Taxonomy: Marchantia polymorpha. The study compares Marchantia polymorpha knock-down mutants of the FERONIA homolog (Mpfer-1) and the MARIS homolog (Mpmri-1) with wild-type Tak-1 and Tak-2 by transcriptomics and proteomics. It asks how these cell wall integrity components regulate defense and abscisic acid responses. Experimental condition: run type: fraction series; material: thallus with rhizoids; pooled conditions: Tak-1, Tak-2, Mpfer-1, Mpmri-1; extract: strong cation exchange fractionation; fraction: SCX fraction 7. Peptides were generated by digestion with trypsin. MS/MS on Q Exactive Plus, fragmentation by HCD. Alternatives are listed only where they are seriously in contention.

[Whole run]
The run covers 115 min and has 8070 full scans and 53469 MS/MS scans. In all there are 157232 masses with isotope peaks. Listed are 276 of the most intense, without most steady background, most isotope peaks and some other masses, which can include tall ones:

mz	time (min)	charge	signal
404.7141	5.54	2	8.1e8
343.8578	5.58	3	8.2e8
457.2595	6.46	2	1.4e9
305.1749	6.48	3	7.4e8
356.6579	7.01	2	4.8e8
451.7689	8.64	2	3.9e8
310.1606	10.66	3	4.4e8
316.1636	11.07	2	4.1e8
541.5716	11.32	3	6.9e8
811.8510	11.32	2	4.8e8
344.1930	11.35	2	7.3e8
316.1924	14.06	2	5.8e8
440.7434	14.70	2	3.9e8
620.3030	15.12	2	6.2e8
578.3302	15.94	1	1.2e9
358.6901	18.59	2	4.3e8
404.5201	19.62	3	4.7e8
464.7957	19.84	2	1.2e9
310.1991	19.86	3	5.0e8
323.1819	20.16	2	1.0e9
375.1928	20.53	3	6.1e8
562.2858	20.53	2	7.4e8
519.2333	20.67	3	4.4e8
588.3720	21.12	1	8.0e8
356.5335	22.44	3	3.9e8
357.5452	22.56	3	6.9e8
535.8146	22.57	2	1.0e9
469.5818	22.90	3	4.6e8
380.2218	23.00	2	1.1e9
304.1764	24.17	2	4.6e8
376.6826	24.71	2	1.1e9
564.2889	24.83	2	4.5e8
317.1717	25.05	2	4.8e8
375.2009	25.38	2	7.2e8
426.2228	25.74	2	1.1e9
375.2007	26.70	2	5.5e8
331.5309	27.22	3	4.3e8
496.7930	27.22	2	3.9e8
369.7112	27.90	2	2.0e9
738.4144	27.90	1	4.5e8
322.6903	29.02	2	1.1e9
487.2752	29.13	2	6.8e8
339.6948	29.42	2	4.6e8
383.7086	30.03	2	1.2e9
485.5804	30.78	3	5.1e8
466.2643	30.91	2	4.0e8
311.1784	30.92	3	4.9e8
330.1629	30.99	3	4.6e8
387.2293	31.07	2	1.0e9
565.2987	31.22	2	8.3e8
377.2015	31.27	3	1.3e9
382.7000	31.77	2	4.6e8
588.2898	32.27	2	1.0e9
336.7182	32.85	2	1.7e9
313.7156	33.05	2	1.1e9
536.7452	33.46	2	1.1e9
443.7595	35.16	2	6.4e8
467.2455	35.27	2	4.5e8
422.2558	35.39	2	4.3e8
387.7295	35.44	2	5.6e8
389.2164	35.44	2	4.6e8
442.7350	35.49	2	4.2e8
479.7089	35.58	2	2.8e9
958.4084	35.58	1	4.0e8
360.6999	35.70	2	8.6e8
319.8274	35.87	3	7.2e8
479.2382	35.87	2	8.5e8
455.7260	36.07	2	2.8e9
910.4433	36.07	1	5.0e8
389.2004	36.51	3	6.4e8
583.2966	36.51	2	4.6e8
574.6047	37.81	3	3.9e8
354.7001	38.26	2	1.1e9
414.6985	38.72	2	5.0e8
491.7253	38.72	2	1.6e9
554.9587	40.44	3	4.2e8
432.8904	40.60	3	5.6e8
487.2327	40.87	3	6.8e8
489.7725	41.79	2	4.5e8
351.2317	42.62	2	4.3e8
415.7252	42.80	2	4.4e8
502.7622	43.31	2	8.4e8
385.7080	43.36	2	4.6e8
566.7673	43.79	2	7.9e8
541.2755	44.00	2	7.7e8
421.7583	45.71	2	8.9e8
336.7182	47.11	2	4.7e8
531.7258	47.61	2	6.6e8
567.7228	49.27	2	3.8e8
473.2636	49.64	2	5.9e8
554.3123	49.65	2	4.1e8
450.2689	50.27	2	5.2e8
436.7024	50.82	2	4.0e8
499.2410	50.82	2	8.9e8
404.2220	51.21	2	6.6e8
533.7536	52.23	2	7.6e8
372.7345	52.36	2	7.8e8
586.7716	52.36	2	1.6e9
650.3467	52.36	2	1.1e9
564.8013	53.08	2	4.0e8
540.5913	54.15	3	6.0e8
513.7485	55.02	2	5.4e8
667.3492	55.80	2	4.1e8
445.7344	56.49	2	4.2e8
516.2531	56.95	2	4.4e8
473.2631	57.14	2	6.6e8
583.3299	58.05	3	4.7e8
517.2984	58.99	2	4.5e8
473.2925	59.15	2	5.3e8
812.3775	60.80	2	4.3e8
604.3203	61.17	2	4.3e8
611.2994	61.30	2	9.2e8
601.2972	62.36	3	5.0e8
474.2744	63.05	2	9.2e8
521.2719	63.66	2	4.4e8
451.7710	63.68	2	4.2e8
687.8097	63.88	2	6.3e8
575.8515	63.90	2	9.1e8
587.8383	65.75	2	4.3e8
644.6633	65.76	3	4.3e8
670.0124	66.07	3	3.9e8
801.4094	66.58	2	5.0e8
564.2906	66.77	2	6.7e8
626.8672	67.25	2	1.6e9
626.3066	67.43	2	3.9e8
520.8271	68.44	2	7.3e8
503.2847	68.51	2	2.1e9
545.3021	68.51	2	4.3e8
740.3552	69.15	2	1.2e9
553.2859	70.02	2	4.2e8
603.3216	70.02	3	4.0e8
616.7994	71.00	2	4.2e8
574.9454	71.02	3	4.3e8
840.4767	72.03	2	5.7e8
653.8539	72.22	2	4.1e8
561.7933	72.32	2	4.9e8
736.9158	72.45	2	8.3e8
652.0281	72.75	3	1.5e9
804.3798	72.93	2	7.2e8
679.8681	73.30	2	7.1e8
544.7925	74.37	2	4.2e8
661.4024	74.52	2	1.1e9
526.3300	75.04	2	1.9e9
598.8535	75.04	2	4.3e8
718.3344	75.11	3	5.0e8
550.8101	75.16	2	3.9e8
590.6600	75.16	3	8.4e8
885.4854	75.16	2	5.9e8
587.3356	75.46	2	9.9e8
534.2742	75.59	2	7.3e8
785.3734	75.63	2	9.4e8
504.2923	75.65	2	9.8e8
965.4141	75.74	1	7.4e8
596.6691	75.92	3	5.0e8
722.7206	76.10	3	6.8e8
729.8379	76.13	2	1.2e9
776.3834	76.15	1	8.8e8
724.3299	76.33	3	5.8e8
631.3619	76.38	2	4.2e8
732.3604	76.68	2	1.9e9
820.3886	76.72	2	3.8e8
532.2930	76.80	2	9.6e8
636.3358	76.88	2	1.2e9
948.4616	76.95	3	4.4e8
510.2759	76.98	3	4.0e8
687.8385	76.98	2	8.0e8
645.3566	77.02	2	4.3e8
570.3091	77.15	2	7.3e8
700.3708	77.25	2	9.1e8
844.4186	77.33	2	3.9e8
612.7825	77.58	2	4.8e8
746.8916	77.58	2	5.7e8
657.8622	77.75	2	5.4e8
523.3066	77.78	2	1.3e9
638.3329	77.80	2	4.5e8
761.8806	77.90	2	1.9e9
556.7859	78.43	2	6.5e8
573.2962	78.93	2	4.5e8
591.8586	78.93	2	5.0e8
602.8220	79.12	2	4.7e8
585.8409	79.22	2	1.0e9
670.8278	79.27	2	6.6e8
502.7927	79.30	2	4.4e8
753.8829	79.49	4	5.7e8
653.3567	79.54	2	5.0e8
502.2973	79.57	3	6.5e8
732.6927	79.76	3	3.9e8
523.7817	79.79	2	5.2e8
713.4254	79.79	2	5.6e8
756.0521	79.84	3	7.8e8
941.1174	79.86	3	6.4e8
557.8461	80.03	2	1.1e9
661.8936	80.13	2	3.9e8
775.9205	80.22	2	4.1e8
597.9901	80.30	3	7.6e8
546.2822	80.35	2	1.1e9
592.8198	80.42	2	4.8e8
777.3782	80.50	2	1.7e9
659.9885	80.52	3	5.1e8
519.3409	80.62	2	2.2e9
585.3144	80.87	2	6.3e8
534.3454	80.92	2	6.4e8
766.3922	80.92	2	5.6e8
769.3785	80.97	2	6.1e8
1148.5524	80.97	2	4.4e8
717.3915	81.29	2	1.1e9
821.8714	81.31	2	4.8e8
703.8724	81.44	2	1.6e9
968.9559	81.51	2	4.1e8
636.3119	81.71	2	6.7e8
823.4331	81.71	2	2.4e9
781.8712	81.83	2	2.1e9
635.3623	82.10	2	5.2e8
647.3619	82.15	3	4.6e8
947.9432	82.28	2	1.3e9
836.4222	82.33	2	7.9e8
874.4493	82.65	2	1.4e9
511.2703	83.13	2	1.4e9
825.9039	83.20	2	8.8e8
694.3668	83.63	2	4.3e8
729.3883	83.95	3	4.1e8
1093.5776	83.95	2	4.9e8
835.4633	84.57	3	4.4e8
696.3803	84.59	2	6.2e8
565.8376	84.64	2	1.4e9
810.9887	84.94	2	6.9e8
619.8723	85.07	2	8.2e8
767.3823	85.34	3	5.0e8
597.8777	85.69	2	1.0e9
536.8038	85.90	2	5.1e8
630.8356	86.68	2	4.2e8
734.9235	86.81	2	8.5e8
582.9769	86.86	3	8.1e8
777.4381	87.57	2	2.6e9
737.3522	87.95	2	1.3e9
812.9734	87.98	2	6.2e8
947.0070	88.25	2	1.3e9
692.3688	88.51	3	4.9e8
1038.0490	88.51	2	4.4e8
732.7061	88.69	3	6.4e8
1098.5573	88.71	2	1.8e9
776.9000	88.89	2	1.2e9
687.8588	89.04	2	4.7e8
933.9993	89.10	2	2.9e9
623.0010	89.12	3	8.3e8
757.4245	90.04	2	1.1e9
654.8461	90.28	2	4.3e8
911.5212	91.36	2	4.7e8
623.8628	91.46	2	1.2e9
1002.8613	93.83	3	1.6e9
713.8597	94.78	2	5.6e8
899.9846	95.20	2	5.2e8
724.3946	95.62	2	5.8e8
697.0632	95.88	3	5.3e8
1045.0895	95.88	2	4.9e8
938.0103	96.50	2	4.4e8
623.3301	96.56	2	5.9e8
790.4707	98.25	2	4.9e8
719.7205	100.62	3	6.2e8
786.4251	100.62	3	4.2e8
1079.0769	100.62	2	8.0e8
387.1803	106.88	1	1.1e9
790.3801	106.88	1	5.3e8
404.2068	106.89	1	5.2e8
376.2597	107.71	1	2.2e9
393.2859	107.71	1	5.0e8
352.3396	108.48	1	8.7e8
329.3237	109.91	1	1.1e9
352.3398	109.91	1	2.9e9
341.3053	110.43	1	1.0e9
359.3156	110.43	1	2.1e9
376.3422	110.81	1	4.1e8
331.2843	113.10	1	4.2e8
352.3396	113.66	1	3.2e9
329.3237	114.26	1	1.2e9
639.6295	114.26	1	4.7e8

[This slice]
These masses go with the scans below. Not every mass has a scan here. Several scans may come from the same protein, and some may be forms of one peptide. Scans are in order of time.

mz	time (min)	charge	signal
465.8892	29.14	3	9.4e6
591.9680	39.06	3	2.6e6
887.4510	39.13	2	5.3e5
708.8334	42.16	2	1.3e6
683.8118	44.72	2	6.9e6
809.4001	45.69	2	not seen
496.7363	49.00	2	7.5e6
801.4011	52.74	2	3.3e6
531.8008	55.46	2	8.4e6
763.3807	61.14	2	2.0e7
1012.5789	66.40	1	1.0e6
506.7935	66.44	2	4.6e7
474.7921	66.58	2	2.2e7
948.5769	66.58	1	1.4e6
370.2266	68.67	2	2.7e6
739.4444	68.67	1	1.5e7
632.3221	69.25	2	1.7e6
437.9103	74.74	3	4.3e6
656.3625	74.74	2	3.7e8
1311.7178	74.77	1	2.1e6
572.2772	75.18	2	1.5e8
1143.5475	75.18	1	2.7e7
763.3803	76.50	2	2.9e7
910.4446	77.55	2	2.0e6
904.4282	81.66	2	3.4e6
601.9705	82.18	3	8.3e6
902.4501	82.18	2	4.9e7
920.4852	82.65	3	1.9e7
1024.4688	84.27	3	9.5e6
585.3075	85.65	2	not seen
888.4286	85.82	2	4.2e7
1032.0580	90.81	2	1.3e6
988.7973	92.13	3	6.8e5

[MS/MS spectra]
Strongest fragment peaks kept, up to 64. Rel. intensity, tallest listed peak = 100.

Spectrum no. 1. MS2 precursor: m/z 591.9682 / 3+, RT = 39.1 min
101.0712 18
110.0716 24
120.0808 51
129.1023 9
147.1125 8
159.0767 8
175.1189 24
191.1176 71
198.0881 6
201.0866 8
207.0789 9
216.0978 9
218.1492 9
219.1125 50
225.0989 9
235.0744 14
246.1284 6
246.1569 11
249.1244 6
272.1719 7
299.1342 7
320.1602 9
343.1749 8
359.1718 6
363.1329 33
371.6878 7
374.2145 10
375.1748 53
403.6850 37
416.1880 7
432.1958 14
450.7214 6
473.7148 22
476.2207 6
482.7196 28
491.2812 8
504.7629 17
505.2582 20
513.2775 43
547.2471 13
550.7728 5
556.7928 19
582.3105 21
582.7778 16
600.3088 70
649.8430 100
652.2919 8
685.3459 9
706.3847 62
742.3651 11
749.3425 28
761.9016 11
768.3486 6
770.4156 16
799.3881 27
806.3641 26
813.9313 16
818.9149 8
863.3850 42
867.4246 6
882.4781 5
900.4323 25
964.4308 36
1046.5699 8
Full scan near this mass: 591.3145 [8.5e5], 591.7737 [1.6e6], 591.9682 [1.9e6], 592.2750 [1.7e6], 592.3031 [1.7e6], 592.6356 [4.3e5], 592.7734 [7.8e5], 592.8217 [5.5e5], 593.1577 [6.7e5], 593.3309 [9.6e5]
First choice: M[Oxidation]SQIVSSPPNTGEVRR (confidence 99%)
Marked peaks: 649.84 y12++, 600.31 y11++, 706.38 y13++, 513.28 y9++, 363.13 b3+, 749.34 b7+, 175.12 y1+, 556.79 y10++, 101.07 imm. Q, 504.76 y9-NH3++, 813.93 y15++, 770.42 y14++, 235.07 b2+, 761.90 y14-NH3++, 207.08 a2+, 685.35 b7-CH4SO+, 299.13 b3-CH4SO+, 476.22 b4+

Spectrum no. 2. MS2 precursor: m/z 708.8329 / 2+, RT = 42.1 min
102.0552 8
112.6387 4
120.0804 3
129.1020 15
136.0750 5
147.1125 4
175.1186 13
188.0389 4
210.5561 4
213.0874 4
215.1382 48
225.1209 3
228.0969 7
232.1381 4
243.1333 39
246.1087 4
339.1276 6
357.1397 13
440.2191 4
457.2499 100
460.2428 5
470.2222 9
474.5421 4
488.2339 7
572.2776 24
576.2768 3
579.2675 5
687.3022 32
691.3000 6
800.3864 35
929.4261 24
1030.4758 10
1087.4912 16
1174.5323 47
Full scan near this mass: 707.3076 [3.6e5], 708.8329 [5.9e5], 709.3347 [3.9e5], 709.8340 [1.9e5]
First choice: LESGTELDDPANR (confidence 99%)
Marked peaks: 457.25 y4+, 215.14 a2+, 1174.53 y11+, 243.13 b2+, 800.39 y7+, 687.30 y6+, 929.43 y8+, 572.28 y5+, 1087.49 y10+, 175.12 y1+, 1030.48 y9+, 470.22 b5-H2O+, 102.06 imm. E, 228.10 internal SGT-H2O, 488.23 b5+, 440.22 y4-NH3+, 213.09 internal DP, 246.11 internal SGT, 225.12 b2-H2O+

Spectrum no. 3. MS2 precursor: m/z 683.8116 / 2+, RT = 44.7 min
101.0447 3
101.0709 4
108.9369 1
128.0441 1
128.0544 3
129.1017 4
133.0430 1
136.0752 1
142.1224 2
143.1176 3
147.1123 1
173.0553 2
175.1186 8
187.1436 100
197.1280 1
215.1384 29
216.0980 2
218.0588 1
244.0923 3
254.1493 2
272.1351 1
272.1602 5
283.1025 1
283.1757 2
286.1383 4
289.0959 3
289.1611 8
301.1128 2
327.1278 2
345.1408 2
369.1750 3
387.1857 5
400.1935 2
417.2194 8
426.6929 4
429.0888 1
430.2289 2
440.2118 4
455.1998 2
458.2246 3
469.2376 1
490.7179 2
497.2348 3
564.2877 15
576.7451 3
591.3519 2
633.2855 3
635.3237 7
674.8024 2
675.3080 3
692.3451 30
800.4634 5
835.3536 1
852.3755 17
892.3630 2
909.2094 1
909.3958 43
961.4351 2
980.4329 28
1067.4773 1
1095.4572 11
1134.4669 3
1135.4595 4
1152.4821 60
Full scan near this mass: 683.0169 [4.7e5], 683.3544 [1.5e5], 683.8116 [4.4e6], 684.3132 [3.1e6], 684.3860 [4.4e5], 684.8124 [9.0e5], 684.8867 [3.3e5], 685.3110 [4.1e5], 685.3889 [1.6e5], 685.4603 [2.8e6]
First choice: TLGDAGC[Carbamidomethyl]GAFQNR (confidence 99%)
Marked peaks: 187.14 a2+, 1152.48 y11+, 909.40 y8+, 692.35 y6+, 215.14 b2+, 980.43 y9+, 852.38 y7+, 564.29 y4+, 1095.46 y10+, 289.16 y2+, 175.12 y1+, 417.22 y3+, 635.32 y5+, 387.19 b4+, 272.16 b3+, 286.14 internal LGD, 101.07 imm. Q, 440.21 b5-H2O+, 426.69 y7++, 1135.46 y11-NH3+, 369.18 b4-H2O+, 497.23 b6-H2O+, 244.09 internal GDA, 1134.47 y11-H2O+, 633.29 y12++, 675.31 p-H2O++ isotope, 458.22 b5+, 576.75 y11++, 289.10 internal AGC[Carbamidomethyl], 254.15 b3-H2O+, 301.11 internal GDAG, 490.72 y9++, 674.80 p-H2O++, 400.19 y3-NH3+, 455.20 y8++, 173.06 internal GD, 892.36 y8-NH3+, 430.23 a5+, 272.14 y2-NH3+, 133.04 imm. C(cam), 197.13 b2-H2O+, 835.35 y7-NH3+, 218.06 internal GC[Carbamidomethyl]

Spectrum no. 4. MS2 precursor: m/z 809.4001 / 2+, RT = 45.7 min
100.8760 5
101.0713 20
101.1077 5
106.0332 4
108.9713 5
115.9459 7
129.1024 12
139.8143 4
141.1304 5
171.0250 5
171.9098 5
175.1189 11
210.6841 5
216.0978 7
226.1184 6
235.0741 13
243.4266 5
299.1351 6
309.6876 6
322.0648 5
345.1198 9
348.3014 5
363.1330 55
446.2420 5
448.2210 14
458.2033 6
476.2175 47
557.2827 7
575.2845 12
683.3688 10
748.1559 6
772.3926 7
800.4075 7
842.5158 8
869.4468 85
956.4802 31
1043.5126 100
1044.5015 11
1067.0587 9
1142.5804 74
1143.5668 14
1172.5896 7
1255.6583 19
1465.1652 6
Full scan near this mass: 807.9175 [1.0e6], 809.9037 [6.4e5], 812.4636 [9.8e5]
Against scan 1, this peptide measures about 156.10 Da lighter. The peaks in common include scan 1's b2+, b3+, b4+ and y1+.
First choice: M[Oxidation]SQIVSSPPNTGEVR (confidence 99%)
Marked peaks: 1043.51 y10+, 869.45 y8+, 1142.58 y11+, 363.13 b3+, 476.22 b4+, 956.48 y9+, 101.07 imm. Q, 1255.66 y12+, 448.22 a4+, 235.07 b2+, 575.28 b5+, 175.12 y1+, 345.12 b3-H2O+, 772.39 y7+, 216.10 internal SQ, 299.14 b3-CH4SO+, 458.20 b4-H2O+

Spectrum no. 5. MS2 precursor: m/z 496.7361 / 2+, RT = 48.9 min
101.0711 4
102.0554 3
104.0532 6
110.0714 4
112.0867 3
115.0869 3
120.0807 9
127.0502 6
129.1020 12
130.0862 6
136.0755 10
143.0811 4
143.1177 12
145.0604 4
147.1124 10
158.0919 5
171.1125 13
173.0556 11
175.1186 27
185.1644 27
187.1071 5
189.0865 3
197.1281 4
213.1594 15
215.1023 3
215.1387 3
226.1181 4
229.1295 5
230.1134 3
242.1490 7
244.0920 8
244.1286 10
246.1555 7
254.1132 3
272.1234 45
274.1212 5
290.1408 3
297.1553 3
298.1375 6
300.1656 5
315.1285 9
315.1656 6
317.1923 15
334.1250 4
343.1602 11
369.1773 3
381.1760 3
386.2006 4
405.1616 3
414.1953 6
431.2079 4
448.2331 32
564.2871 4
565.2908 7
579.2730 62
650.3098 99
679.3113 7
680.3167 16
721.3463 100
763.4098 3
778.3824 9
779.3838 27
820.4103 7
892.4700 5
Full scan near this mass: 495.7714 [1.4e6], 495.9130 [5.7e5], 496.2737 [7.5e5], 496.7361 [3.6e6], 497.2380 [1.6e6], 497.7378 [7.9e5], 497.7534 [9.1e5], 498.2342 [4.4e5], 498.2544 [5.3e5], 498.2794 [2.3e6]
First choice: GDVAAMMAAR (confidence 99%)
Marked peaks: 721.35 y7+, 650.31 y6+, 579.27 y5+, 272.12 b3+, 448.23 y4+, 175.12 y1+, 317.19 y3+, 171.11 internal VA, 143.12 internal VA-CO, 173.06 b2+, 343.16 b4+, 244.13 a3+, 246.16 y2+, 820.41 y8+, 242.15 internal VAA, 414.20 b5+, 315.17 a4+, 104.05 imm. M, 300.17 y3-NH3+, 158.09 y1-NH3+, 187.11 internal DV-CO, 229.13 y2-NH3+, 274.12 internal AAM, 143.08 internal AA, 334.13 internal AMM, 386.20 a5+, 431.21 y4-NH3+, 145.06 a2+, 405.16 internal AAMM, 290.14 y5++, 215.10 internal DV, 115.09 internal AA-CO, 254.11 b3-H2O+, 112.09 imm. R-NH3

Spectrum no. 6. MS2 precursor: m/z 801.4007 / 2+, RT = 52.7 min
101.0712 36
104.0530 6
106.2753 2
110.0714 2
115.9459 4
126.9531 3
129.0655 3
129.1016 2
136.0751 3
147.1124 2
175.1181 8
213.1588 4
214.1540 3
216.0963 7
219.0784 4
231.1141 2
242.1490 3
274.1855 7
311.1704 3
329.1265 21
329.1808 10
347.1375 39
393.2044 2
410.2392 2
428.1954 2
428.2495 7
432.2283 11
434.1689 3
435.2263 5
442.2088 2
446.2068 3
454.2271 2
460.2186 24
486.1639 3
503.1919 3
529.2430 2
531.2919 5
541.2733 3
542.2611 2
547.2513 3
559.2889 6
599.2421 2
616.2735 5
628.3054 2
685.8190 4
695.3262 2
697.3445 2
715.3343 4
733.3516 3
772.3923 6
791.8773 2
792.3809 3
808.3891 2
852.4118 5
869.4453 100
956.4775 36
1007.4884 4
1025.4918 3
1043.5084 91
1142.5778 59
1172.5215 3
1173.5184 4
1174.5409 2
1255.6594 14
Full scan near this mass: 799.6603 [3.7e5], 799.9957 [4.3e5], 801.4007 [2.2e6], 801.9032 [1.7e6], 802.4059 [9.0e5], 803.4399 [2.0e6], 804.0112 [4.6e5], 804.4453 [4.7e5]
Relative to scan 4, this peptide measures about 16.00 Da lighter. Shared peaks include that scan's y1+, y7+, y8+, y9+, y10+, y11+ and y12+. Shifted by that mass: that scan's b2+ to 219.08, b3+ to 347.14, b4+ to 460.22, b5+ to 559.29.
First choice: MSQIVSSPPNTGEVR (confidence 99%)
Marked peaks: 869.45 y8+, 1043.51 y10+, 1142.58 y11+, 347.14 b3+, 956.48 y9+, 101.07 imm. Q, 460.22 b4+, 329.13 b3-H2O+, 1255.66 y12+, 432.23 a4+, 329.18 internal SQI, 175.12 y1+, 428.25 internal SQIV, 216.10 internal SQ, 274.19 y2+, 772.39 y7+, 559.29 b5+, 104.05 imm. M, 531.29 a5+, 435.23 y8++, 852.41 y8-NH3+, 213.16 internal IV, 219.08 b2+, 541.27 b5-H2O+, 242.15 internal QI, 1025.49 y10-H2O+, 733.35 b7+, 214.15 internal QI-CO, 311.17 internal SQI-H2O, 628.31 b6-H2O+, 542.26 b5-NH3+, 442.21 b4-H2O+

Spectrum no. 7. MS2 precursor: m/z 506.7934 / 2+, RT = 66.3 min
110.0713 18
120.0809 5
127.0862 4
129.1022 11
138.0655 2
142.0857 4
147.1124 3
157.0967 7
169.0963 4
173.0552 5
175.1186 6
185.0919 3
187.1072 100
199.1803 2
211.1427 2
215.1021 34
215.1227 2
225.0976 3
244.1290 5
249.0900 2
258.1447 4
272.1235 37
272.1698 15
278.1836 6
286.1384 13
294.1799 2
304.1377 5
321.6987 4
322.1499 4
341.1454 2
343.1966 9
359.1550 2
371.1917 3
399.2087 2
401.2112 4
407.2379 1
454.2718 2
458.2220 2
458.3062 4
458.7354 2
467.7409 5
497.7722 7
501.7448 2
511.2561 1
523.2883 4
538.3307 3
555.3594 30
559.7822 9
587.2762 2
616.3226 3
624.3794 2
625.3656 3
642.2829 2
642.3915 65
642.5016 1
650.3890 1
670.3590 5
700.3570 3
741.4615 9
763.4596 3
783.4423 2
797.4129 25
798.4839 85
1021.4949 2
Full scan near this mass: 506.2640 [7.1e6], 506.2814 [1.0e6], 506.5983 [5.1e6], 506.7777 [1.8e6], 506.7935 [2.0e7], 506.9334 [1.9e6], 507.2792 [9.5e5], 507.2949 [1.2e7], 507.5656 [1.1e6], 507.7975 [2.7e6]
First choice: DVGVSPGLLR (confidence 99%)
Marked peaks: 187.11 a2+, 798.48 y8+, 642.39 y6+, 272.12 b3+, 215.10 b2+, 555.36 y5+, 129.10 internal VG-CO, 343.20 a4+, 741.46 y7+, 157.10 internal VG, 175.12 y1+, 278.18 y5++, 244.13 a3+, 321.70 y6++, 458.31 y4+, 371.19 b4+, 185.09 internal SP, 625.37 y6-NH3+, 538.33 y5-NH3+, 624.38 y6-H2O+, 458.22 b5+
Likely also present: DGLLPSHPLADEPR [z=3] - 173.06 b2+, 272.17 y2+, 286.14 b3+, 401.21 y3+, 587.28 y5+, 700.36 y6+, 797.41 y7+

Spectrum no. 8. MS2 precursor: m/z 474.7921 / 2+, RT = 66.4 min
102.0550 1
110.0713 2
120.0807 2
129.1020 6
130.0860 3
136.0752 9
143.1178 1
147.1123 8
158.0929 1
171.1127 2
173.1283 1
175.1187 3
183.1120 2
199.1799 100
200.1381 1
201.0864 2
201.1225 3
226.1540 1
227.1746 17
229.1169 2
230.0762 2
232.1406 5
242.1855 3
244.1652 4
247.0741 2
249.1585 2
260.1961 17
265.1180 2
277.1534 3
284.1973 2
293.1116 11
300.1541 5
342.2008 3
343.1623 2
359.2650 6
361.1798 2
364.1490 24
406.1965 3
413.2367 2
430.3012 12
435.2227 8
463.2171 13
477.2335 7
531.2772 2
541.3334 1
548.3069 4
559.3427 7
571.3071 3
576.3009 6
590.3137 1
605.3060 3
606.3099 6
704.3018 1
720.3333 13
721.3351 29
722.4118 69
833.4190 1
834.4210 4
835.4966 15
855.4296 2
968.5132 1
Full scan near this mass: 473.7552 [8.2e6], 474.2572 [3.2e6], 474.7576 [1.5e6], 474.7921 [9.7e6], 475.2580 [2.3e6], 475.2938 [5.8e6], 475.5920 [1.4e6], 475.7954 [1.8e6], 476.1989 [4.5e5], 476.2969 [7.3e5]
First choice: IIYEAVLK (confidence 99%)
Marked peaks: 199.18 a2+, 722.41 y6+, 364.15 internal YEA, 227.17 b2+, 260.20 y2+, 835.50 y7+, 463.22 internal YEAV, 430.30 y4+, 293.11 internal YE, 136.08 imm. Y, 147.11 y1+, 559.34 y5+, 477.23 internal IYEA, 359.27 y3+, 129.10 y1-H2O+, 300.15 internal EAV, 130.09 y1-NH3+, 277.15 internal IY, 242.19 y2-H2O+, 406.20 internal IYE, 249.16 internal IY-CO, 413.24 internal EAVL, 265.12 internal YE-CO, 171.11 internal AV, 284.20 internal AVL, 201.09 internal EA, 143.12 internal AV-CO, 541.33 y5-H2O+, 590.31 b5+, 102.06 imm. E
Likely also present: LIDMLEGR [z=2] - 175.12 y1+, 232.14 y2+, 342.20 b3+, 361.18 y3+, 605.31 y5+, 720.33 y6+, 833.42 y7+

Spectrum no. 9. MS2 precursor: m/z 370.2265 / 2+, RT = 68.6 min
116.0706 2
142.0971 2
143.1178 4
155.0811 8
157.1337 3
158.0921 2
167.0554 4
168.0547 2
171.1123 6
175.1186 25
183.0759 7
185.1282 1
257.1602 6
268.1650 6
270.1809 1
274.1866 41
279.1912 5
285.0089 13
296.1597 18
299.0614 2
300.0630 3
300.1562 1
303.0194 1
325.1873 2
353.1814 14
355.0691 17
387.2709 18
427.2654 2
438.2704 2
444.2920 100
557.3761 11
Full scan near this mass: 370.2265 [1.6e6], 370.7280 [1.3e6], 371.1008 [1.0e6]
First choice: [Gln->pyro-Glu]-QALGLVR (confidence 99%)
Marked peaks: 444.29 y4+, 274.19 y2+, 175.12 y1+, 387.27 y3+, 296.16 b3+, 353.18 b4+, 557.38 y5+, 155.08 a2+, 183.08 b2+, 257.16 y2-NH3+, 268.17 a3+, 171.11 internal LG, 279.19 y5++, 143.12 internal LG-CO, 157.13 internal AL-CO, 427.27 y4-NH3+, 158.09 y1-NH3+, 325.19 a4+, 185.13 internal AL, 270.18 internal GLV

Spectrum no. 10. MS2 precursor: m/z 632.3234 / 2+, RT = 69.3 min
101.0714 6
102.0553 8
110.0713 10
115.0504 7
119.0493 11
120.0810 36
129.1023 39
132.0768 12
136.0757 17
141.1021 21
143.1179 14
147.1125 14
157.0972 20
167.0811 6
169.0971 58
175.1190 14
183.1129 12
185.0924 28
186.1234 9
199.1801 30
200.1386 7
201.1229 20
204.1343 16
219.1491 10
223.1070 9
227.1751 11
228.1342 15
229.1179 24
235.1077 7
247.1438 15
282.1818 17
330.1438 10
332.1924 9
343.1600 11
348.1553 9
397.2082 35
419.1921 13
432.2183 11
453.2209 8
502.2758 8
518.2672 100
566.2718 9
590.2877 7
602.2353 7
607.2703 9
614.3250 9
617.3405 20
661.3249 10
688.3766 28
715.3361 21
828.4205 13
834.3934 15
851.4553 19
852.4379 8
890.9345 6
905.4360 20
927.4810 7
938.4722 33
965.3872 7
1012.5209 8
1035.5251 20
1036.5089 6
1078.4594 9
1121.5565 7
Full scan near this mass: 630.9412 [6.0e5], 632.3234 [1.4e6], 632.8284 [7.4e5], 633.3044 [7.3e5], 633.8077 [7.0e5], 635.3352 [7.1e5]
First choice: LDPSYAVWQGK (confidence 99%)
Marked peaks: 518.27 y4+, 129.10 y1-H2O+, 938.47 y8+, 688.38 y6+, 229.12 b2+, 201.12 a2+, 617.34 y5+, 1035.53 y9+, 136.08 imm. Y, 204.13 y2+, 147.11 y1+, 419.19 internal PSYA, 330.14 internal PSY-H2O, 332.19 y3+, 348.16 internal PSY, 186.12 y2-H2O+, 101.07 imm. Q

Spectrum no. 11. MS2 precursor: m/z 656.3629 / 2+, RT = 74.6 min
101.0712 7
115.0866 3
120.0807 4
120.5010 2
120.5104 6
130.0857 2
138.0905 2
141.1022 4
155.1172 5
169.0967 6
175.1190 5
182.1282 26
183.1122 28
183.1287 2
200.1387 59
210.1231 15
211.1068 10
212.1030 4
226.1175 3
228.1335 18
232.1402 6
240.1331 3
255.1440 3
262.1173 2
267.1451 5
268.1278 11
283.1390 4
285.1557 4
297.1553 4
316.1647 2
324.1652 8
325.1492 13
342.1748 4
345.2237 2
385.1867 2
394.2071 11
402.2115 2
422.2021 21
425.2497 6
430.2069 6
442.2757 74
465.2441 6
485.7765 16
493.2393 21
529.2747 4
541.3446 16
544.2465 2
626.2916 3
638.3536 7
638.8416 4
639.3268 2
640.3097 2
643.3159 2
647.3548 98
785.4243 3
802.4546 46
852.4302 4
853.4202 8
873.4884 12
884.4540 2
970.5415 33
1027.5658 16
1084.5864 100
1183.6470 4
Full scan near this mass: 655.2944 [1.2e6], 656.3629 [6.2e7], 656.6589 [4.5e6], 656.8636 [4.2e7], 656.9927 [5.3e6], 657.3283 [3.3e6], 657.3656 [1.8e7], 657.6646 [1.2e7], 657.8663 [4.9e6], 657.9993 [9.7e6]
First choice: QVGGPAFNVPLGR (confidence 99%)
Marked peaks: 1084.59 y11+, 647.35 p-H2O++, 442.28 y4+, 200.14 a2+, 802.45 y7+, 970.54 y9+, 422.20 b5-NH3+, 493.24 b6-NH3+, 228.13 b2+, 485.78 y9++, 1027.57 y10+, 541.34 y5+, 210.12 b2-H2O+, 325.15 b4-NH3+, 873.49 y8+, 268.13 b3-NH3+, 211.11 b2-NH3+, 324.17 b4-H2O+, 853.42 b9-NH3+, 101.07 a1+, 638.35 y6-NH3+, 232.14 y2+, 425.25 y4-NH3+, 430.21 internal PAFN, 169.10 internal PA, 175.12 y1+, 267.15 b3-H2O+, 342.17 b4+, 285.16 b3+, 141.10 internal PA-CO, 120.08 imm. F, 529.27 internal PAFNV, 283.14 internal GGPA, 852.43 b9-H2O+, 1183.65 y12+, 212.10 internal GGP, 226.12 internal GPA, 785.42 y7-NH3+, 345.22 y3+, 316.16 internal PAF, 640.31 b7-NH3+, 262.12 internal FN, 639.33 b7-H2O+

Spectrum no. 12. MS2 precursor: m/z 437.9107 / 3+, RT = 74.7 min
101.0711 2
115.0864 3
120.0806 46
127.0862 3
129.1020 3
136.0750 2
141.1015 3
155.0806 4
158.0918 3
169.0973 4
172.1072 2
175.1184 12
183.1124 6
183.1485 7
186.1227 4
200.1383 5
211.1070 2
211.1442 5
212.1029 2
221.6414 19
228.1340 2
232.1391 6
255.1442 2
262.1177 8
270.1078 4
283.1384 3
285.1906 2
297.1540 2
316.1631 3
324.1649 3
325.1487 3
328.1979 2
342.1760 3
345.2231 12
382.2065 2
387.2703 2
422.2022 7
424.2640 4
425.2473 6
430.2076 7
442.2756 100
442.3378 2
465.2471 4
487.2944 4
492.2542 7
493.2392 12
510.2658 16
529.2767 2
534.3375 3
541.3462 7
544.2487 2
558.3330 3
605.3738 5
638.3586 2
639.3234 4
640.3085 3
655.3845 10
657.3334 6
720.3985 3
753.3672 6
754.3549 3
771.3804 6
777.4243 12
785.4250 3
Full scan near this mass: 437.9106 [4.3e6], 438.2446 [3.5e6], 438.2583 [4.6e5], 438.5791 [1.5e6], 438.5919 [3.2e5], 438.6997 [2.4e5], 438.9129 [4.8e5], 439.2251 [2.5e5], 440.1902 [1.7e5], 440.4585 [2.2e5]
The same neutral mass as scan 11, in a different charge state and at about the same time. The peaks in common include that scan's b2+, b4+, y1+, y2+, y3+, y4+ and y5+.
First choice: QVGGPAFNVPLGR (confidence 99%)
Marked peaks: 442.28 y4+, 120.08 imm. F, 221.64 y4++, 510.27 b6+, 345.22 y3+, 493.24 b6-NH3+, 175.12 y1+, 655.38 y6+, 262.12 internal FN, 183.15 internal PL-CO, 422.20 b5-NH3+, 541.35 y5+, 430.21 internal PAFN, 492.25 b6-H2O+, 232.14 y2+, 753.37 b8-H2O+, 657.33 b7+, 425.25 y4-NH3+, 771.38 b8+, 211.14 internal PL, 200.14 a2+, 155.08 internal GP, 424.26 y4-H2O+, 169.10 internal PA, 639.32 b7-H2O+, 283.14 internal GGPA, 325.15 b4-NH3+, 754.35 b8-NH3+, 127.09 internal GP-CO, 316.16 internal PAF, 640.31 b7-NH3+, 785.43 y7-NH3+, 141.10 internal PA-CO, 342.18 b4+, 324.16 b4-H2O+, 158.09 y1-NH3+, 212.10 internal GGP, 328.20 y6++, 228.13 b2+, 638.36 y6-NH3+, 529.28 internal PAFNV, 101.07 a1+, 211.11 b2-NH3+

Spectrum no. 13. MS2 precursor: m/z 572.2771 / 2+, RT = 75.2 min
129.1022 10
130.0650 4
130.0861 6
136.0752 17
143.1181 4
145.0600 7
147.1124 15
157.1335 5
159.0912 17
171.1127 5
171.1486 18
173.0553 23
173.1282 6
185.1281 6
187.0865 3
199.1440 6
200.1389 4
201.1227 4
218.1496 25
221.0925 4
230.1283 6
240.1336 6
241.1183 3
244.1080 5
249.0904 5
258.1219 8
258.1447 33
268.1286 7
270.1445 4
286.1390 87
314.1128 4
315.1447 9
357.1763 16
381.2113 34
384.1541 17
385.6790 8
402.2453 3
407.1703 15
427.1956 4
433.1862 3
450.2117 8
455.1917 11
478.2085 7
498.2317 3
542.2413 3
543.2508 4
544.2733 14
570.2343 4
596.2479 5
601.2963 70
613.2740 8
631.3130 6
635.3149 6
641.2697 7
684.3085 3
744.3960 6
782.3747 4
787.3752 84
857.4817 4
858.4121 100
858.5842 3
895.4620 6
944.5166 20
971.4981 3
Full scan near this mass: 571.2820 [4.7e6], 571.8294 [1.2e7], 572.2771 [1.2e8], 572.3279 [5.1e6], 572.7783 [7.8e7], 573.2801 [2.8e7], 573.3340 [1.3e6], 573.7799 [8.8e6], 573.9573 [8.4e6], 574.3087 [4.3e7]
First choice: DGLAWGYYAK (confidence 99%)
Marked peaks: 858.41 y7+, 286.14 b3+, 787.38 y6+, 601.30 y5+, 381.21 y3+, 258.14 a3+, 218.15 y2+, 173.06 b2+, 159.09 imm. W, 136.08 imm. Y, 384.15 internal GYY, 357.18 b4+, 407.17 internal WGY, 147.11 y1+, 544.27 y4+, 455.19 internal GYYA, 129.10 y1-H2O+, 315.14 internal AWG, 258.12 internal AW, 385.68 y6-NH3++, 478.21 internal AWGY, 145.06 a2+, 268.13 b3-H2O+, 130.09 y1-NH3+, 185.13 internal LA, 230.13 internal AW-CO, 244.11 internal WG, 171.11 internal GL, 157.13 internal LA-CO, 543.25 b5+, 570.23 internal WGYY, 200.14 y2-H2O+, 143.12 internal GL-CO, 221.09 internal GY, 201.12 y2-NH3+, 971.50 y8+

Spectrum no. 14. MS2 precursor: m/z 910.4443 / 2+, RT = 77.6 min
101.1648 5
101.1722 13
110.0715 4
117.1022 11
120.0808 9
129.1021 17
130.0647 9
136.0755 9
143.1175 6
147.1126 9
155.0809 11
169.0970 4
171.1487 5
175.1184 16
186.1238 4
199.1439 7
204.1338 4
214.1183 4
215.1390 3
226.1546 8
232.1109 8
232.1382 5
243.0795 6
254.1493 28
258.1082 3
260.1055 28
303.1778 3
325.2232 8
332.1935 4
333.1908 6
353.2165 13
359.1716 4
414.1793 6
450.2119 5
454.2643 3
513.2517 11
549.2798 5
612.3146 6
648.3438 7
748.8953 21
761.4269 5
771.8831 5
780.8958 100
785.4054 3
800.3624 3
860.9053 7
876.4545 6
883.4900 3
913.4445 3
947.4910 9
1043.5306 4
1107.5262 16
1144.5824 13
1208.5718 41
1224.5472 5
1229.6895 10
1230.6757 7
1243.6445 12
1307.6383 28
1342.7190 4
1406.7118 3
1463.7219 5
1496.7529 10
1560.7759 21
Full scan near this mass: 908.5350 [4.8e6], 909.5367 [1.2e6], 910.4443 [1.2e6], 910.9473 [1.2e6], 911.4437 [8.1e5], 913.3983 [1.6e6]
First choice: VC[Carbamidomethyl]PGVVTC[Carbamidomethyl]ADIVVM[Oxidation]AGR (confidence 99%)
Marked peaks: 780.90 y15++, 1208.57 y11+, 260.11 b2+, 254.15 internal PGV, 1307.64 y12+, 1560.78 y15+, 748.90 y15-CH4SO++, 1107.53 y10+, 175.12 y1+, 353.22 internal PGVV, 1243.64 y12-CH4SO+, 513.25 b5+, 155.08 internal PG, 947.49 y9+, 232.11 a2+, 199.14 internal VV, 860.91 y16++, 648.34 y6+, 876.45 y8+, 414.18 b4+, 612.31 b6+, 549.28 y5+, 761.43 y7+, 232.14 y2+, 771.88 y15-H2O++, 1463.72 y14+, 450.21 y4+, 171.15 internal VV-CO, 1043.53 y10-CH4SO+, 1406.71 y13+, 454.26 internal PGVVT, 303.18 y3+

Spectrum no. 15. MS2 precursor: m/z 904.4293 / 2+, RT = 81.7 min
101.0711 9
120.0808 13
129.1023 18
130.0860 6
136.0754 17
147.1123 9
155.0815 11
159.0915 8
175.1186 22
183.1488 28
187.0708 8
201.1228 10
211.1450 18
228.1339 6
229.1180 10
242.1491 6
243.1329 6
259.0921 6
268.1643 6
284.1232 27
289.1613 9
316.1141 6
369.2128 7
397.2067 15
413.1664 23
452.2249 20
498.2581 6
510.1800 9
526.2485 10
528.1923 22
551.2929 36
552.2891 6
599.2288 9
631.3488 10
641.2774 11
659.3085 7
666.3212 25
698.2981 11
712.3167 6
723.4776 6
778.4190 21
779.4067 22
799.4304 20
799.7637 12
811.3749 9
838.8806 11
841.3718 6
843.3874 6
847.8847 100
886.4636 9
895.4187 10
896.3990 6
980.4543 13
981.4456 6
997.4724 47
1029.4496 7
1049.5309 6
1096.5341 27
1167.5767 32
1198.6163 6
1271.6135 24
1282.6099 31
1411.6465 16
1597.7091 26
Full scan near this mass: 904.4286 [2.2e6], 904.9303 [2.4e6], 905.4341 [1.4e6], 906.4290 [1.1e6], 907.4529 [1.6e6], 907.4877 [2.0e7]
First choice: LPGEEDAVW[Dioxidation]IDVYNR (confidence 90%)
Marked peaks: 847.88 y14++, 997.47 y7+, 551.29 y4+, 1167.58 y9+, 1282.61 y10+, 183.15 a2+, 1096.53 y8+, 284.12 internal PGE, 1597.71 y13+, 666.32 y5+, 413.17 internal PGEE, 779.41 y6+, 175.12 y1+, 528.19 internal PGEED, 452.22 y3+, 211.15 b2+, 136.08 imm. Y, 1411.65 y11+, 397.21 b4+, 980.45 y7-NH3+, 641.28 b6+, 838.88 y14-H2O++, 155.08 internal PG, 895.42 p-H2O++, 201.12 internal ID-CO, 526.25 b5+, 229.12 internal ID, 599.23 internal PGEEDA, 811.37 b8+, 289.16 y2+, 159.09 imm. W, 187.07 internal GE, 369.21 a4+, 1029.45 b9+, 712.32 b7+, 316.11 internal GEE, 498.26 a5+, 259.09 internal EE, 268.16 b3+

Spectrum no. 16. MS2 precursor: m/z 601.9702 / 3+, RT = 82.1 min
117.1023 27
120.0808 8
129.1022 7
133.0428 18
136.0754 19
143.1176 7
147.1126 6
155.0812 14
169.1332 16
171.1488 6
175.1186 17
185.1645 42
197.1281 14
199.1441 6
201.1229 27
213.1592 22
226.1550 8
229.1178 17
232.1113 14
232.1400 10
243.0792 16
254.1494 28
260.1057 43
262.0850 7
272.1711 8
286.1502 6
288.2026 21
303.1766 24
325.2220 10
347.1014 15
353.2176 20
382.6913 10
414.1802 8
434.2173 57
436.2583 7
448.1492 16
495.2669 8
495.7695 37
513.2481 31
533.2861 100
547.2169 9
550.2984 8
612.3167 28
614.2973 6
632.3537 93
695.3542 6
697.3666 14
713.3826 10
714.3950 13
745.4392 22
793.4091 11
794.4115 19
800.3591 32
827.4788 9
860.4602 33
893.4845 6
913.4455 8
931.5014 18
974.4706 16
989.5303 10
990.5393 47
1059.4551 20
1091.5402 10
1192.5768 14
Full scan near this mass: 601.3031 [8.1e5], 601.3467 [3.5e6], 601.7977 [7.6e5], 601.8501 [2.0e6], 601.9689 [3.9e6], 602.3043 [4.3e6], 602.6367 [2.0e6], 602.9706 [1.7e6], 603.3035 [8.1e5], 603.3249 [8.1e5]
Relative to scan 14, this peptide measures about 15.99 Da lighter. The peaks in common include scan 14's b2+, b4+, b5+, b6+, y1+, y2+ and y3+. Moved by the same mass: scan 14's y4+ to 434.22, y5+ to 533.29, y6+ to 632.35, y7+ to 745.44, y8+ to 860.46.
First choice: VC[Carbamidomethyl]PGVVTC[Carbamidomethyl]ADIVVMAGR (confidence 99%)
Marked peaks: 533.29 y5+, 632.35 y6+, 434.22 y4+, 260.11 b2+, 185.16 internal IV-CO, 860.46 y8+, 513.25 b5+, 612.32 b6+, 254.15 internal PGV, 201.12 internal VT, 303.18 y3+, 213.16 internal IV, 745.44 y7+, 353.22 internal PGVV, 1059.46 b10+, 931.50 y9+, 133.04 imm. C(cam), 175.12 y1+, 229.12 internal DI, 448.15 internal TC[Carbamidomethyl]AD, 347.10 internal C[Carbamidomethyl]AD, 232.11 a2+, 155.08 internal PG, 1192.58 y11+, 232.14 y2+, 1091.54 y10+, 414.18 b4+, 262.09 internal TC[Carbamidomethyl], 171.15 internal VV-CO, 286.15 y3-NH3+, 695.35 b7-H2O+, 199.14 internal VV, 614.30 internal PGVVTC[Carbamidomethyl]

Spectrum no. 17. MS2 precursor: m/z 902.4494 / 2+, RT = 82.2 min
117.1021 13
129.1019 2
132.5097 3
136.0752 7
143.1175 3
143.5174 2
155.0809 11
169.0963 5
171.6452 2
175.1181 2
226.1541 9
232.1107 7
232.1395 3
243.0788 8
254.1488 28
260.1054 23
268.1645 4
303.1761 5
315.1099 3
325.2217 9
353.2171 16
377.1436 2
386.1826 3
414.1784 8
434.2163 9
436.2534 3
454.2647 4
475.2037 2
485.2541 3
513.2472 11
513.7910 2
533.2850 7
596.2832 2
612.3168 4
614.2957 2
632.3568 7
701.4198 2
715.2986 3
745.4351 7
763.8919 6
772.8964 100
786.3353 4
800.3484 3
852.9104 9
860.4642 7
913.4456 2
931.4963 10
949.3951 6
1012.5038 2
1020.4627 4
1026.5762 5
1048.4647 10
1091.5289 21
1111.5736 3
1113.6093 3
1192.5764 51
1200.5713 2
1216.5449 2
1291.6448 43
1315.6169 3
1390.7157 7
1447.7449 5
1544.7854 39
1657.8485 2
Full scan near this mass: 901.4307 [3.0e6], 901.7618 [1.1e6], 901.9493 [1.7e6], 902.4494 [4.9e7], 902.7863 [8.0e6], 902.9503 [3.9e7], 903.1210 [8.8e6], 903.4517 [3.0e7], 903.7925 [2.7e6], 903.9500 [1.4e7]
Same neutral mass as scan 16, at another charge and at about the same time. Recurring here: that scan's y4+, y5+, y6+, y7+, y8+, y9+, y10+ and y11+.
First choice: VC[Carbamidomethyl]PGVVTC[Carbamidomethyl]ADIVVMAGR (confidence 99%)
Marked peaks: 772.90 y15++, 1192.58 y11+, 1291.64 y12+, 1544.79 y15+, 254.15 internal PGV, 260.11 b2+, 1091.53 y10+, 353.22 internal PGVV, 513.25 b5+, 155.08 internal PG, 931.50 y9+, 434.22 y4+, 852.91 y16++, 414.18 b4+, 745.44 y7+, 632.36 y6+, 533.29 y5+, 1390.72 y13+, 860.46 y8+, 232.11 a2+, 763.89 y15-H2O++, 303.18 y3+, 1447.74 y14+, 454.26 internal PGVVT, 612.32 b6+, 232.14 y2+, 315.11 internal C[Carbamidomethyl]PG, 485.25 a5+, 386.18 a4+, 175.12 y1+, 614.30 internal PGVVTC[Carbamidomethyl]

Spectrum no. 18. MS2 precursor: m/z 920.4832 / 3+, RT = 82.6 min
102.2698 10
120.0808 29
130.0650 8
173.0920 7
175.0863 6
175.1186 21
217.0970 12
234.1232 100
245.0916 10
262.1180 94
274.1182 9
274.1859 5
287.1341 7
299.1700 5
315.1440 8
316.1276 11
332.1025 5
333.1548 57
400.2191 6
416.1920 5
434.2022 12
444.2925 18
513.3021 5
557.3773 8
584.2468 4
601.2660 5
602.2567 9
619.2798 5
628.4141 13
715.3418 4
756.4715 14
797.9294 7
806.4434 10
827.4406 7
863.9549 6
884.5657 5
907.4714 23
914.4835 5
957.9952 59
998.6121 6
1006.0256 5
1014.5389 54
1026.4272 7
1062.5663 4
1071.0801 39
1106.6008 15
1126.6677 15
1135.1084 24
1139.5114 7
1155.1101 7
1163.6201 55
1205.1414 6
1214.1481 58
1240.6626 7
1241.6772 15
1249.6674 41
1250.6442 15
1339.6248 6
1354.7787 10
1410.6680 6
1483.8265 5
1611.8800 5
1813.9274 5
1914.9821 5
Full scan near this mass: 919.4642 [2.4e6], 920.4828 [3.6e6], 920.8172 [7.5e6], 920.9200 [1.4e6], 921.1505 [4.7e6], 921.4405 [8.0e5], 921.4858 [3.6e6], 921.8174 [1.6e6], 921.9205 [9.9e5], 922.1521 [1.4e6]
Compared with scan 9, this peptide measures about 2019.99 Da heavier. Shared peaks include scan 9's y1+, y2+, y4+ and y5+.
First choice: NFATGGALLTSDQELDQNKQALGLVR (confidence 99%)
Marked peaks: 234.12 a2+, 262.12 b2+, 958.00 y17++, 1214.15 y23++, 333.15 b3+, 1163.62 y22++, 1014.54 y18++, 1249.67 y24++, 1071.08 y19++, 120.08 imm. F, 1135.11 y21++, 907.47 y16++, 175.12 y1+, 444.29 y4+, 1126.67 y10+, 1106.60 y20++, 756.47 y7+, 628.41 y6+, 434.20 b4+, 316.13 b3-NH3+, 245.09 b2-NH3+, 806.44 y14++, 1354.78 y12+, 602.26 b7-NH3+, 315.14 b3-H2O+, 557.38 y5+, 827.44 b9-H2O+, 287.13 internal ATGG, 173.09 internal AT, 1240.66 y24-H2O++, 797.93 y14-NH3++, 1155.11 y22-NH3++, 1205.14 y23-H2O++, 863.95 y15++, 998.61 y9+, 274.19 y2+, 1006.03 y18-NH3++, 1914.98 y17+, 299.17 internal GGAL, 884.57 y8+, 1813.93 y16+, 914.48 p-H2O+++, 1483.83 y13+, 1611.88 y14+, 601.27 b7-H2O+, 619.28 b7+, 416.19 b4-H2O+, 715.34 b8-NH3+, 1062.57 y19-NH3++

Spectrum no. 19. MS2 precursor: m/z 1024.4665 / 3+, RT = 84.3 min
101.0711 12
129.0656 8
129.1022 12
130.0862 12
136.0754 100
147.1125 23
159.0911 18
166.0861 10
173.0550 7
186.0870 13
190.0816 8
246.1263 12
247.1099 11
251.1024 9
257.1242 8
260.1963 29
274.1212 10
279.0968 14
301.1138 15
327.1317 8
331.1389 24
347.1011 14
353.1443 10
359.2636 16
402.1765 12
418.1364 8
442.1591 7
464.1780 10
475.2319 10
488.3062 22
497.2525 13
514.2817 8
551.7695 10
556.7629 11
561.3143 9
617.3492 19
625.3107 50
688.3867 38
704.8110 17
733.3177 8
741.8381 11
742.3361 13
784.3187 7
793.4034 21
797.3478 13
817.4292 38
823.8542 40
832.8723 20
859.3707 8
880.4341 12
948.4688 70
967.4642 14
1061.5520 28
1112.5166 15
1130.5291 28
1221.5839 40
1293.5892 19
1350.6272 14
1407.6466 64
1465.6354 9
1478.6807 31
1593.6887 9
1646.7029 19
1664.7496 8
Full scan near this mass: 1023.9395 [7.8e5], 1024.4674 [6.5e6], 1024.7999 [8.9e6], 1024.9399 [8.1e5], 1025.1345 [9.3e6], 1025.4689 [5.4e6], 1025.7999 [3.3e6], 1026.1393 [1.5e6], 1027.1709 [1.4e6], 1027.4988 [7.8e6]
First choice: VM[Oxidation]IHQPASSYYDGQAGEC[Carbamidomethyl]IMEAEEVLK (confidence 99%)
Marked peaks: 136.08 imm. Y, 948.47 y8+, 1407.65 y12+, 625.31 b5+, 1221.58 y10+, 817.43 y7+, 688.39 y6+, 1478.68 y13+, 260.20 y2+, 1130.53 b10+, 1061.55 y9+, 147.11 y1+, 488.31 y4+, 793.40 b7+, 832.87 b15++, 1293.59 b11+, 617.35 y5+, 704.81 b12++, 359.26 y3+, 1112.52 b10-H2O+, 301.11 internal DGQ, 347.10 internal GEC[Carbamidomethyl], 279.10 internal YD, 1350.63 y11+, 967.46 b9+, 186.09 internal GQ, 497.25 b4+, 797.35 b14++, 129.10 y1-H2O+, 246.13 internal C[Carbamidomethyl]I-CO, 880.43 b8+, 101.07 imm. Q, 130.09 y1-NH3+, 556.76 b10-H2O++, 247.11 b2+, 274.12 internal C[Carbamidomethyl]I, 475.23 b9-H2O++, 464.18 internal YDGQ, 1593.69 b14+, 561.31 b5-CH4SO+, 251.10 internal SY, 1465.64 b13+, 733.32 b13++, 257.12 internal GQA, 129.07 internal AG, 327.13 internal YY, 418.14 internal AGEC[Carbamidomethyl], 442.16 internal YYD, 173.06 internal DG

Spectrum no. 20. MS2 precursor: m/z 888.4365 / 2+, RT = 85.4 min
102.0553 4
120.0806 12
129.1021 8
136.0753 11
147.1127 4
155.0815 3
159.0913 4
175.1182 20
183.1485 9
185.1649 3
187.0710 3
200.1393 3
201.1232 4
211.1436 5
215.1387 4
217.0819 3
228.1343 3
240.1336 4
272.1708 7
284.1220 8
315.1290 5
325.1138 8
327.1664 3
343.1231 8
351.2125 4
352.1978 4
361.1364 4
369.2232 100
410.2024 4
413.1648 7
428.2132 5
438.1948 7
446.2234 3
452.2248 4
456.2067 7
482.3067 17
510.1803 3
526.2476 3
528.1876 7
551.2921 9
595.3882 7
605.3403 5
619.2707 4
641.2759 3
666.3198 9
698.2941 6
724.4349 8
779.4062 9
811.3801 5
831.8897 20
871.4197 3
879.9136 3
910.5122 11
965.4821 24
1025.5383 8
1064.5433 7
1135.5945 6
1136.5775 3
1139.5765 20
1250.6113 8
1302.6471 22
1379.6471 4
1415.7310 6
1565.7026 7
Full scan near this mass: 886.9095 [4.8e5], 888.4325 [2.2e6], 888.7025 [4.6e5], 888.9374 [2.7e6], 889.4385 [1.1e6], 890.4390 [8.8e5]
Against scan 15, the neutral mass is about 31.99 Da lighter. The peaks in common include scan 15's b5+, b6+, b8+, y1+, y3+, y4+, y5+ and y6+. Moved by the same mass: that scan's y7+ to 965.48, y8+ to 1064.54, y9+ to 1135.59, y10+ to 1250.61, y11+ to 1379.65.
First choice: LPGEEDAVWIDVYNR (confidence 99%)
Marked peaks: 965.48 y7+, 831.89 y14++, 175.12 y1+, 136.08 imm. Y, 551.29 y4+, 183.15 a2+, 779.41 y6+, 666.32 y5+, 284.12 internal PGE, 1250.61 y10+, 413.16 internal PGEE, 1064.54 y8+, 1135.59 y9+, 211.14 b2+, 811.38 b8+, 1379.65 y11+, 452.22 y3+, 159.09 imm. W, 102.06 imm. E, 526.25 b5+, 879.91 p-NH3++, 641.28 b6+
Likely also present: ESGSLYNDWEILPPR [z=2] - 217.08 b2+, 272.17 y2+, 361.14 b4+, 369.22 y3+, 482.31 y4+, 595.39 y5+, 724.43 y6+, 910.51 y7+, 1025.54 y8+, 1139.58 y9+, 1302.65 y10+, 1415.73 y11+

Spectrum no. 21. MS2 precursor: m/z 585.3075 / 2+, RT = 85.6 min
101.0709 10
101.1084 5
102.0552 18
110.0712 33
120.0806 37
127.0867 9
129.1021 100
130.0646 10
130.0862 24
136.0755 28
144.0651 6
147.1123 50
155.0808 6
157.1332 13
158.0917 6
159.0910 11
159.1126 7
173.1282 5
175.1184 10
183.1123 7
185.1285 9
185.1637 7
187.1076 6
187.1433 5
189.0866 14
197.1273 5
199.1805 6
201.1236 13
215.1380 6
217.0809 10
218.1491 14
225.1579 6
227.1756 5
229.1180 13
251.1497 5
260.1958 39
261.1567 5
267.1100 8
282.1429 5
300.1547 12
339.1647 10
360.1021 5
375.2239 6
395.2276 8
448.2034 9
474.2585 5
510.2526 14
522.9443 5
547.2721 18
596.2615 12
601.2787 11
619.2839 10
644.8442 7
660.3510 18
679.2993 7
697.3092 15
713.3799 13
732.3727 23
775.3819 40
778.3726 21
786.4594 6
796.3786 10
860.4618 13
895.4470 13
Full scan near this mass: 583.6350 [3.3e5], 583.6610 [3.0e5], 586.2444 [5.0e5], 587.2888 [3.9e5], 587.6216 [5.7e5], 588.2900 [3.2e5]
First choice: [Gln->pyro-Glu]-QVALDLVDDAK (confidence 99%)
Marked peaks: 129.10 y1-H2O+, 147.11 y1+, 775.38 y7+, 130.09 y1-NH3+, 660.35 y6+, 547.27 y5+, 218.15 y2+, 510.25 b5+, 201.12 y2-NH3+, 300.15 internal ALD, 101.07 imm. Q, 448.20 y4+, 395.23 b4+, 183.11 a2+, 282.14 b3+, 101.11 imm. K

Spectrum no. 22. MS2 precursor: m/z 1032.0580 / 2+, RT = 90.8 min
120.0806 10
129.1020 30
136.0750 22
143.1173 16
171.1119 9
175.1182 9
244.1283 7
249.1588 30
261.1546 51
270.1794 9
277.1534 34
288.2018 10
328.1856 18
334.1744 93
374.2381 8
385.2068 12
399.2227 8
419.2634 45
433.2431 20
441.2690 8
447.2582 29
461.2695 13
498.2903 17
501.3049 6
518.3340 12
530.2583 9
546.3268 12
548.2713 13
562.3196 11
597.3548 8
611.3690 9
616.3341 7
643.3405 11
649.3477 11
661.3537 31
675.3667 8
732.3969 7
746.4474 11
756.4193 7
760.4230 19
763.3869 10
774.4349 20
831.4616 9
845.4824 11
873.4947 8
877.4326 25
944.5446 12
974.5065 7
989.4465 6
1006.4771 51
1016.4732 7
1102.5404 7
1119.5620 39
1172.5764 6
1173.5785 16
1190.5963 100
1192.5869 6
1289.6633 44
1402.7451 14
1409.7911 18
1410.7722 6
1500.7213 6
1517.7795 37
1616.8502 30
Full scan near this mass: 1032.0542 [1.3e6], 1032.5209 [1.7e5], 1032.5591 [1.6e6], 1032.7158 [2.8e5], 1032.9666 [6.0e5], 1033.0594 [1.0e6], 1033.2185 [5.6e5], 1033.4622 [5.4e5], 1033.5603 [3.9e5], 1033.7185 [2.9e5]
First choice: LYGIVDLVAIENNSTSIKN (confidence 99%)
Marked peaks: 1190.60 y11+, 334.17 b3+, 1006.48 y9+, 261.15 y2+, 419.26 a4+, 1289.66 y12+, 1119.56 y10+, 1517.78 y14+, 277.15 b2+, 661.35 b6+, 249.16 a2+, 1616.85 y15+, 447.26 b4+, 877.43 y8+, 136.08 imm. Y, 433.24 internal YGIV, 774.43 b7+, 328.19 internal IVD, 143.12 internal GI-CO, 1173.58 y11-NH3+, 1402.75 y13+, 461.27 y4+, 546.33 b5+, 944.54 b9+, 385.21 internal GIVD, 518.33 a5+, 643.34 b6-H2O+, 562.32 y5+, 649.35 y6+, 763.39 y7+, 270.18 internal GIV, 171.11 internal GI, 399.22 internal DLVA, 441.27 internal IVDL, 873.49 b8+, 374.24 y3+, 1102.54 y10-NH3+, 756.42 b7-H2O+, 244.13 y2-NH3+, 989.45 y9-NH3+, 1172.58 y11-H2O+

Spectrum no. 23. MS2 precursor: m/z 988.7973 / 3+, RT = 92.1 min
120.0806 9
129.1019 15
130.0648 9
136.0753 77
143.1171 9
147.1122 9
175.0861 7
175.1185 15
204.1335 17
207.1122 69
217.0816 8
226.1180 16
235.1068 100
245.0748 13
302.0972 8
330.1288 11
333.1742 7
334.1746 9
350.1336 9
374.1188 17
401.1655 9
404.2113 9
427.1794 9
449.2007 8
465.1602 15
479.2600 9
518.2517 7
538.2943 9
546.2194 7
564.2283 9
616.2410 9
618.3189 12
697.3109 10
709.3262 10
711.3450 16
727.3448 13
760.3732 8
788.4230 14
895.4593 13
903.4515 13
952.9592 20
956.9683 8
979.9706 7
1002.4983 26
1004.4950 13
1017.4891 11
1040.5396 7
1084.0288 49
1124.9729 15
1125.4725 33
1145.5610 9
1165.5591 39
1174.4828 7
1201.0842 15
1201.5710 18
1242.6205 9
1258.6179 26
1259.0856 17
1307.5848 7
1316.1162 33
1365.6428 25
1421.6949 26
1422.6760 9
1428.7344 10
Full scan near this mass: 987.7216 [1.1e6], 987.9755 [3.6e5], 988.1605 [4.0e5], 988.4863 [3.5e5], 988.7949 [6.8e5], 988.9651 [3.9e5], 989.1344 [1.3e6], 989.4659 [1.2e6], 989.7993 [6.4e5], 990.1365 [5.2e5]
First choice: YAVDDAYYVDEMTGILKEQELNAEGK (confidence 99%)
Marked peaks: 235.11 b2+, 136.08 imm. Y, 207.11 a2+, 1084.03 y19++, 1165.56 y20++, 1316.12 y23++, 1002.50 y18++, 1365.64 y24++, 952.96 y17++, 204.13 y2+, 129.10 y1-H2O+, 1201.08 y21++, 465.16 internal DDAY, 245.07 internal DE, 895.46 y16++, 330.13 internal VDD, 1017.49 y9+, 404.21 y4+, 1145.56 y10+, 334.17 b3+, 401.17 internal AVDD, 564.23 b5+, 350.13 internal DAY, 147.11 y1+, 449.20 b4+, 302.10 internal DDA, 217.08 internal DE-CO, 760.37 y7+, 546.22 b5-H2O+, 518.25 y5+, 333.17 y3+, 1307.58 b23-H2O++

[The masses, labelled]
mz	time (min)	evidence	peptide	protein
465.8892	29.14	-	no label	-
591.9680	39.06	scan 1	M[Oxidation]SQIVSSPPNTGEVRR	peroxidase (A0A176VIS0)
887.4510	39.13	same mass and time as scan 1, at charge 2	M[Oxidation]SQIVSSPPNTGEVRR	peroxidase (A0A176VIS0)
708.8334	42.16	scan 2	LESGTELDDPANR	peroxidase (A0A176VIS0)
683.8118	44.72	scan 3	TLGDAGC[Carbamidomethyl]GAFQNR	peroxidase (A0A176VIS0)
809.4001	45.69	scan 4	M[Oxidation]SQIVSSPPNTGEVR	peroxidase (A0A176VIS0)
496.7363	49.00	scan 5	GDVAAMMAAR	Xaa-Pro dipeptidase (A0A176VE68)
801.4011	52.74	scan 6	MSQIVSSPPNTGEVR	peroxidase (A0A176VIS0)
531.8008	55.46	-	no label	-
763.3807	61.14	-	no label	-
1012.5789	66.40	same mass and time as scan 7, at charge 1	DVGVSPGLLR	peroxidase (A0A176VIS0)
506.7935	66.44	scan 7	DVGVSPGLLR	peroxidase (A0A176VIS0)
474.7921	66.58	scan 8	IIYEAVLK	Xaa-Pro dipeptidase (A0A176VE68)
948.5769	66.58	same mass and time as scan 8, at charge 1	IIYEAVLK	Xaa-Pro dipeptidase (A0A176VE68)
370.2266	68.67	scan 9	[Gln->pyro-Glu]-QALGLVR	peroxidase (A0A176VIS0)
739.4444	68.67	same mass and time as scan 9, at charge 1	[Gln->pyro-Glu]-QALGLVR	peroxidase (A0A176VIS0)
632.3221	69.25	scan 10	LDPSYAVWQGK	Xaa-Pro dipeptidase (A0A176VE68)
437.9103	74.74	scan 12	QVGGPAFNVPLGR	peroxidase (A0A176VIS0)
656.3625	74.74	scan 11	QVGGPAFNVPLGR	peroxidase (A0A176VIS0)
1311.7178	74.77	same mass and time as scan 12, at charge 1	QVGGPAFNVPLGR	peroxidase (A0A176VIS0)
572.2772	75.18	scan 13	DGLAWGYYAK	peroxidase (A0A176VIS0)
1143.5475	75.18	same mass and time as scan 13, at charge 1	DGLAWGYYAK	peroxidase (A0A176VIS0)
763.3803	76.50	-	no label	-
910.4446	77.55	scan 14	VC[Carbamidomethyl]PGVVTC[Carbamidomethyl]ADIVVM[Oxidation]AGR	peroxidase (A0A176VIS0)
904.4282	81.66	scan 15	LPGEEDAVW[Dioxidation]IDVYNR	clpP
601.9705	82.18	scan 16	VC[Carbamidomethyl]PGVVTC[Carbamidomethyl]ADIVVMAGR	peroxidase (A0A176VIS0)
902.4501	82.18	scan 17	VC[Carbamidomethyl]PGVVTC[Carbamidomethyl]ADIVVMAGR	peroxidase (A0A176VIS0)
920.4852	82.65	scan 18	NFATGGALLTSDQELDQNKQALGLVR	peroxidase (A0A176VIS0)
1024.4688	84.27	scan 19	VM[Oxidation]IHQPASSYYDGQAGEC[Carbamidomethyl]IMEAEEVLK	clpP
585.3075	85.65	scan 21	[Gln->pyro-Glu]-QVALDLVDDAK	peroxidase (A0A176VIS0)
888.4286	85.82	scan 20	LPGEEDAVWIDVYNR	clpP
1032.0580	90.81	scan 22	LYGIVDLVAIENNSTSIKN	clpP
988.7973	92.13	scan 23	YAVDDAYYVDEMTGILKEQELNAEGK	Xaa-Pro dipeptidase (A0A176VE68)

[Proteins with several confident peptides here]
- Scans 1, 2, 3, 4, 6, 7, 9, 11, 12, 13, 14, 16, 17, 18 and 21: 11 peptides of peroxidase (AXG93_1847s1510, A0A176VIS0). These scans cover residues 138-147, 167-176, 221-233, 237-247, 253-269, 274-286, 331-343, 390-415 and 435-450 of its 481 residues.
- Scans 5, 8, 10 and 23: 4 peptides of Xaa-Pro dipeptidase (AXG93_4448s1270, A0A176VE68). These scans cover residues 99-109, 120-145, 276-283 and 321-330 of its 471 residues.
- Scans 15, 19, 20 and 22: 3 peptides of ATP-dependent Clp protease proteolytic subunit (clpP, A0A2Z6DT75). These scans cover residues 12-26, 123-149 and 186-204 of its 204 residues.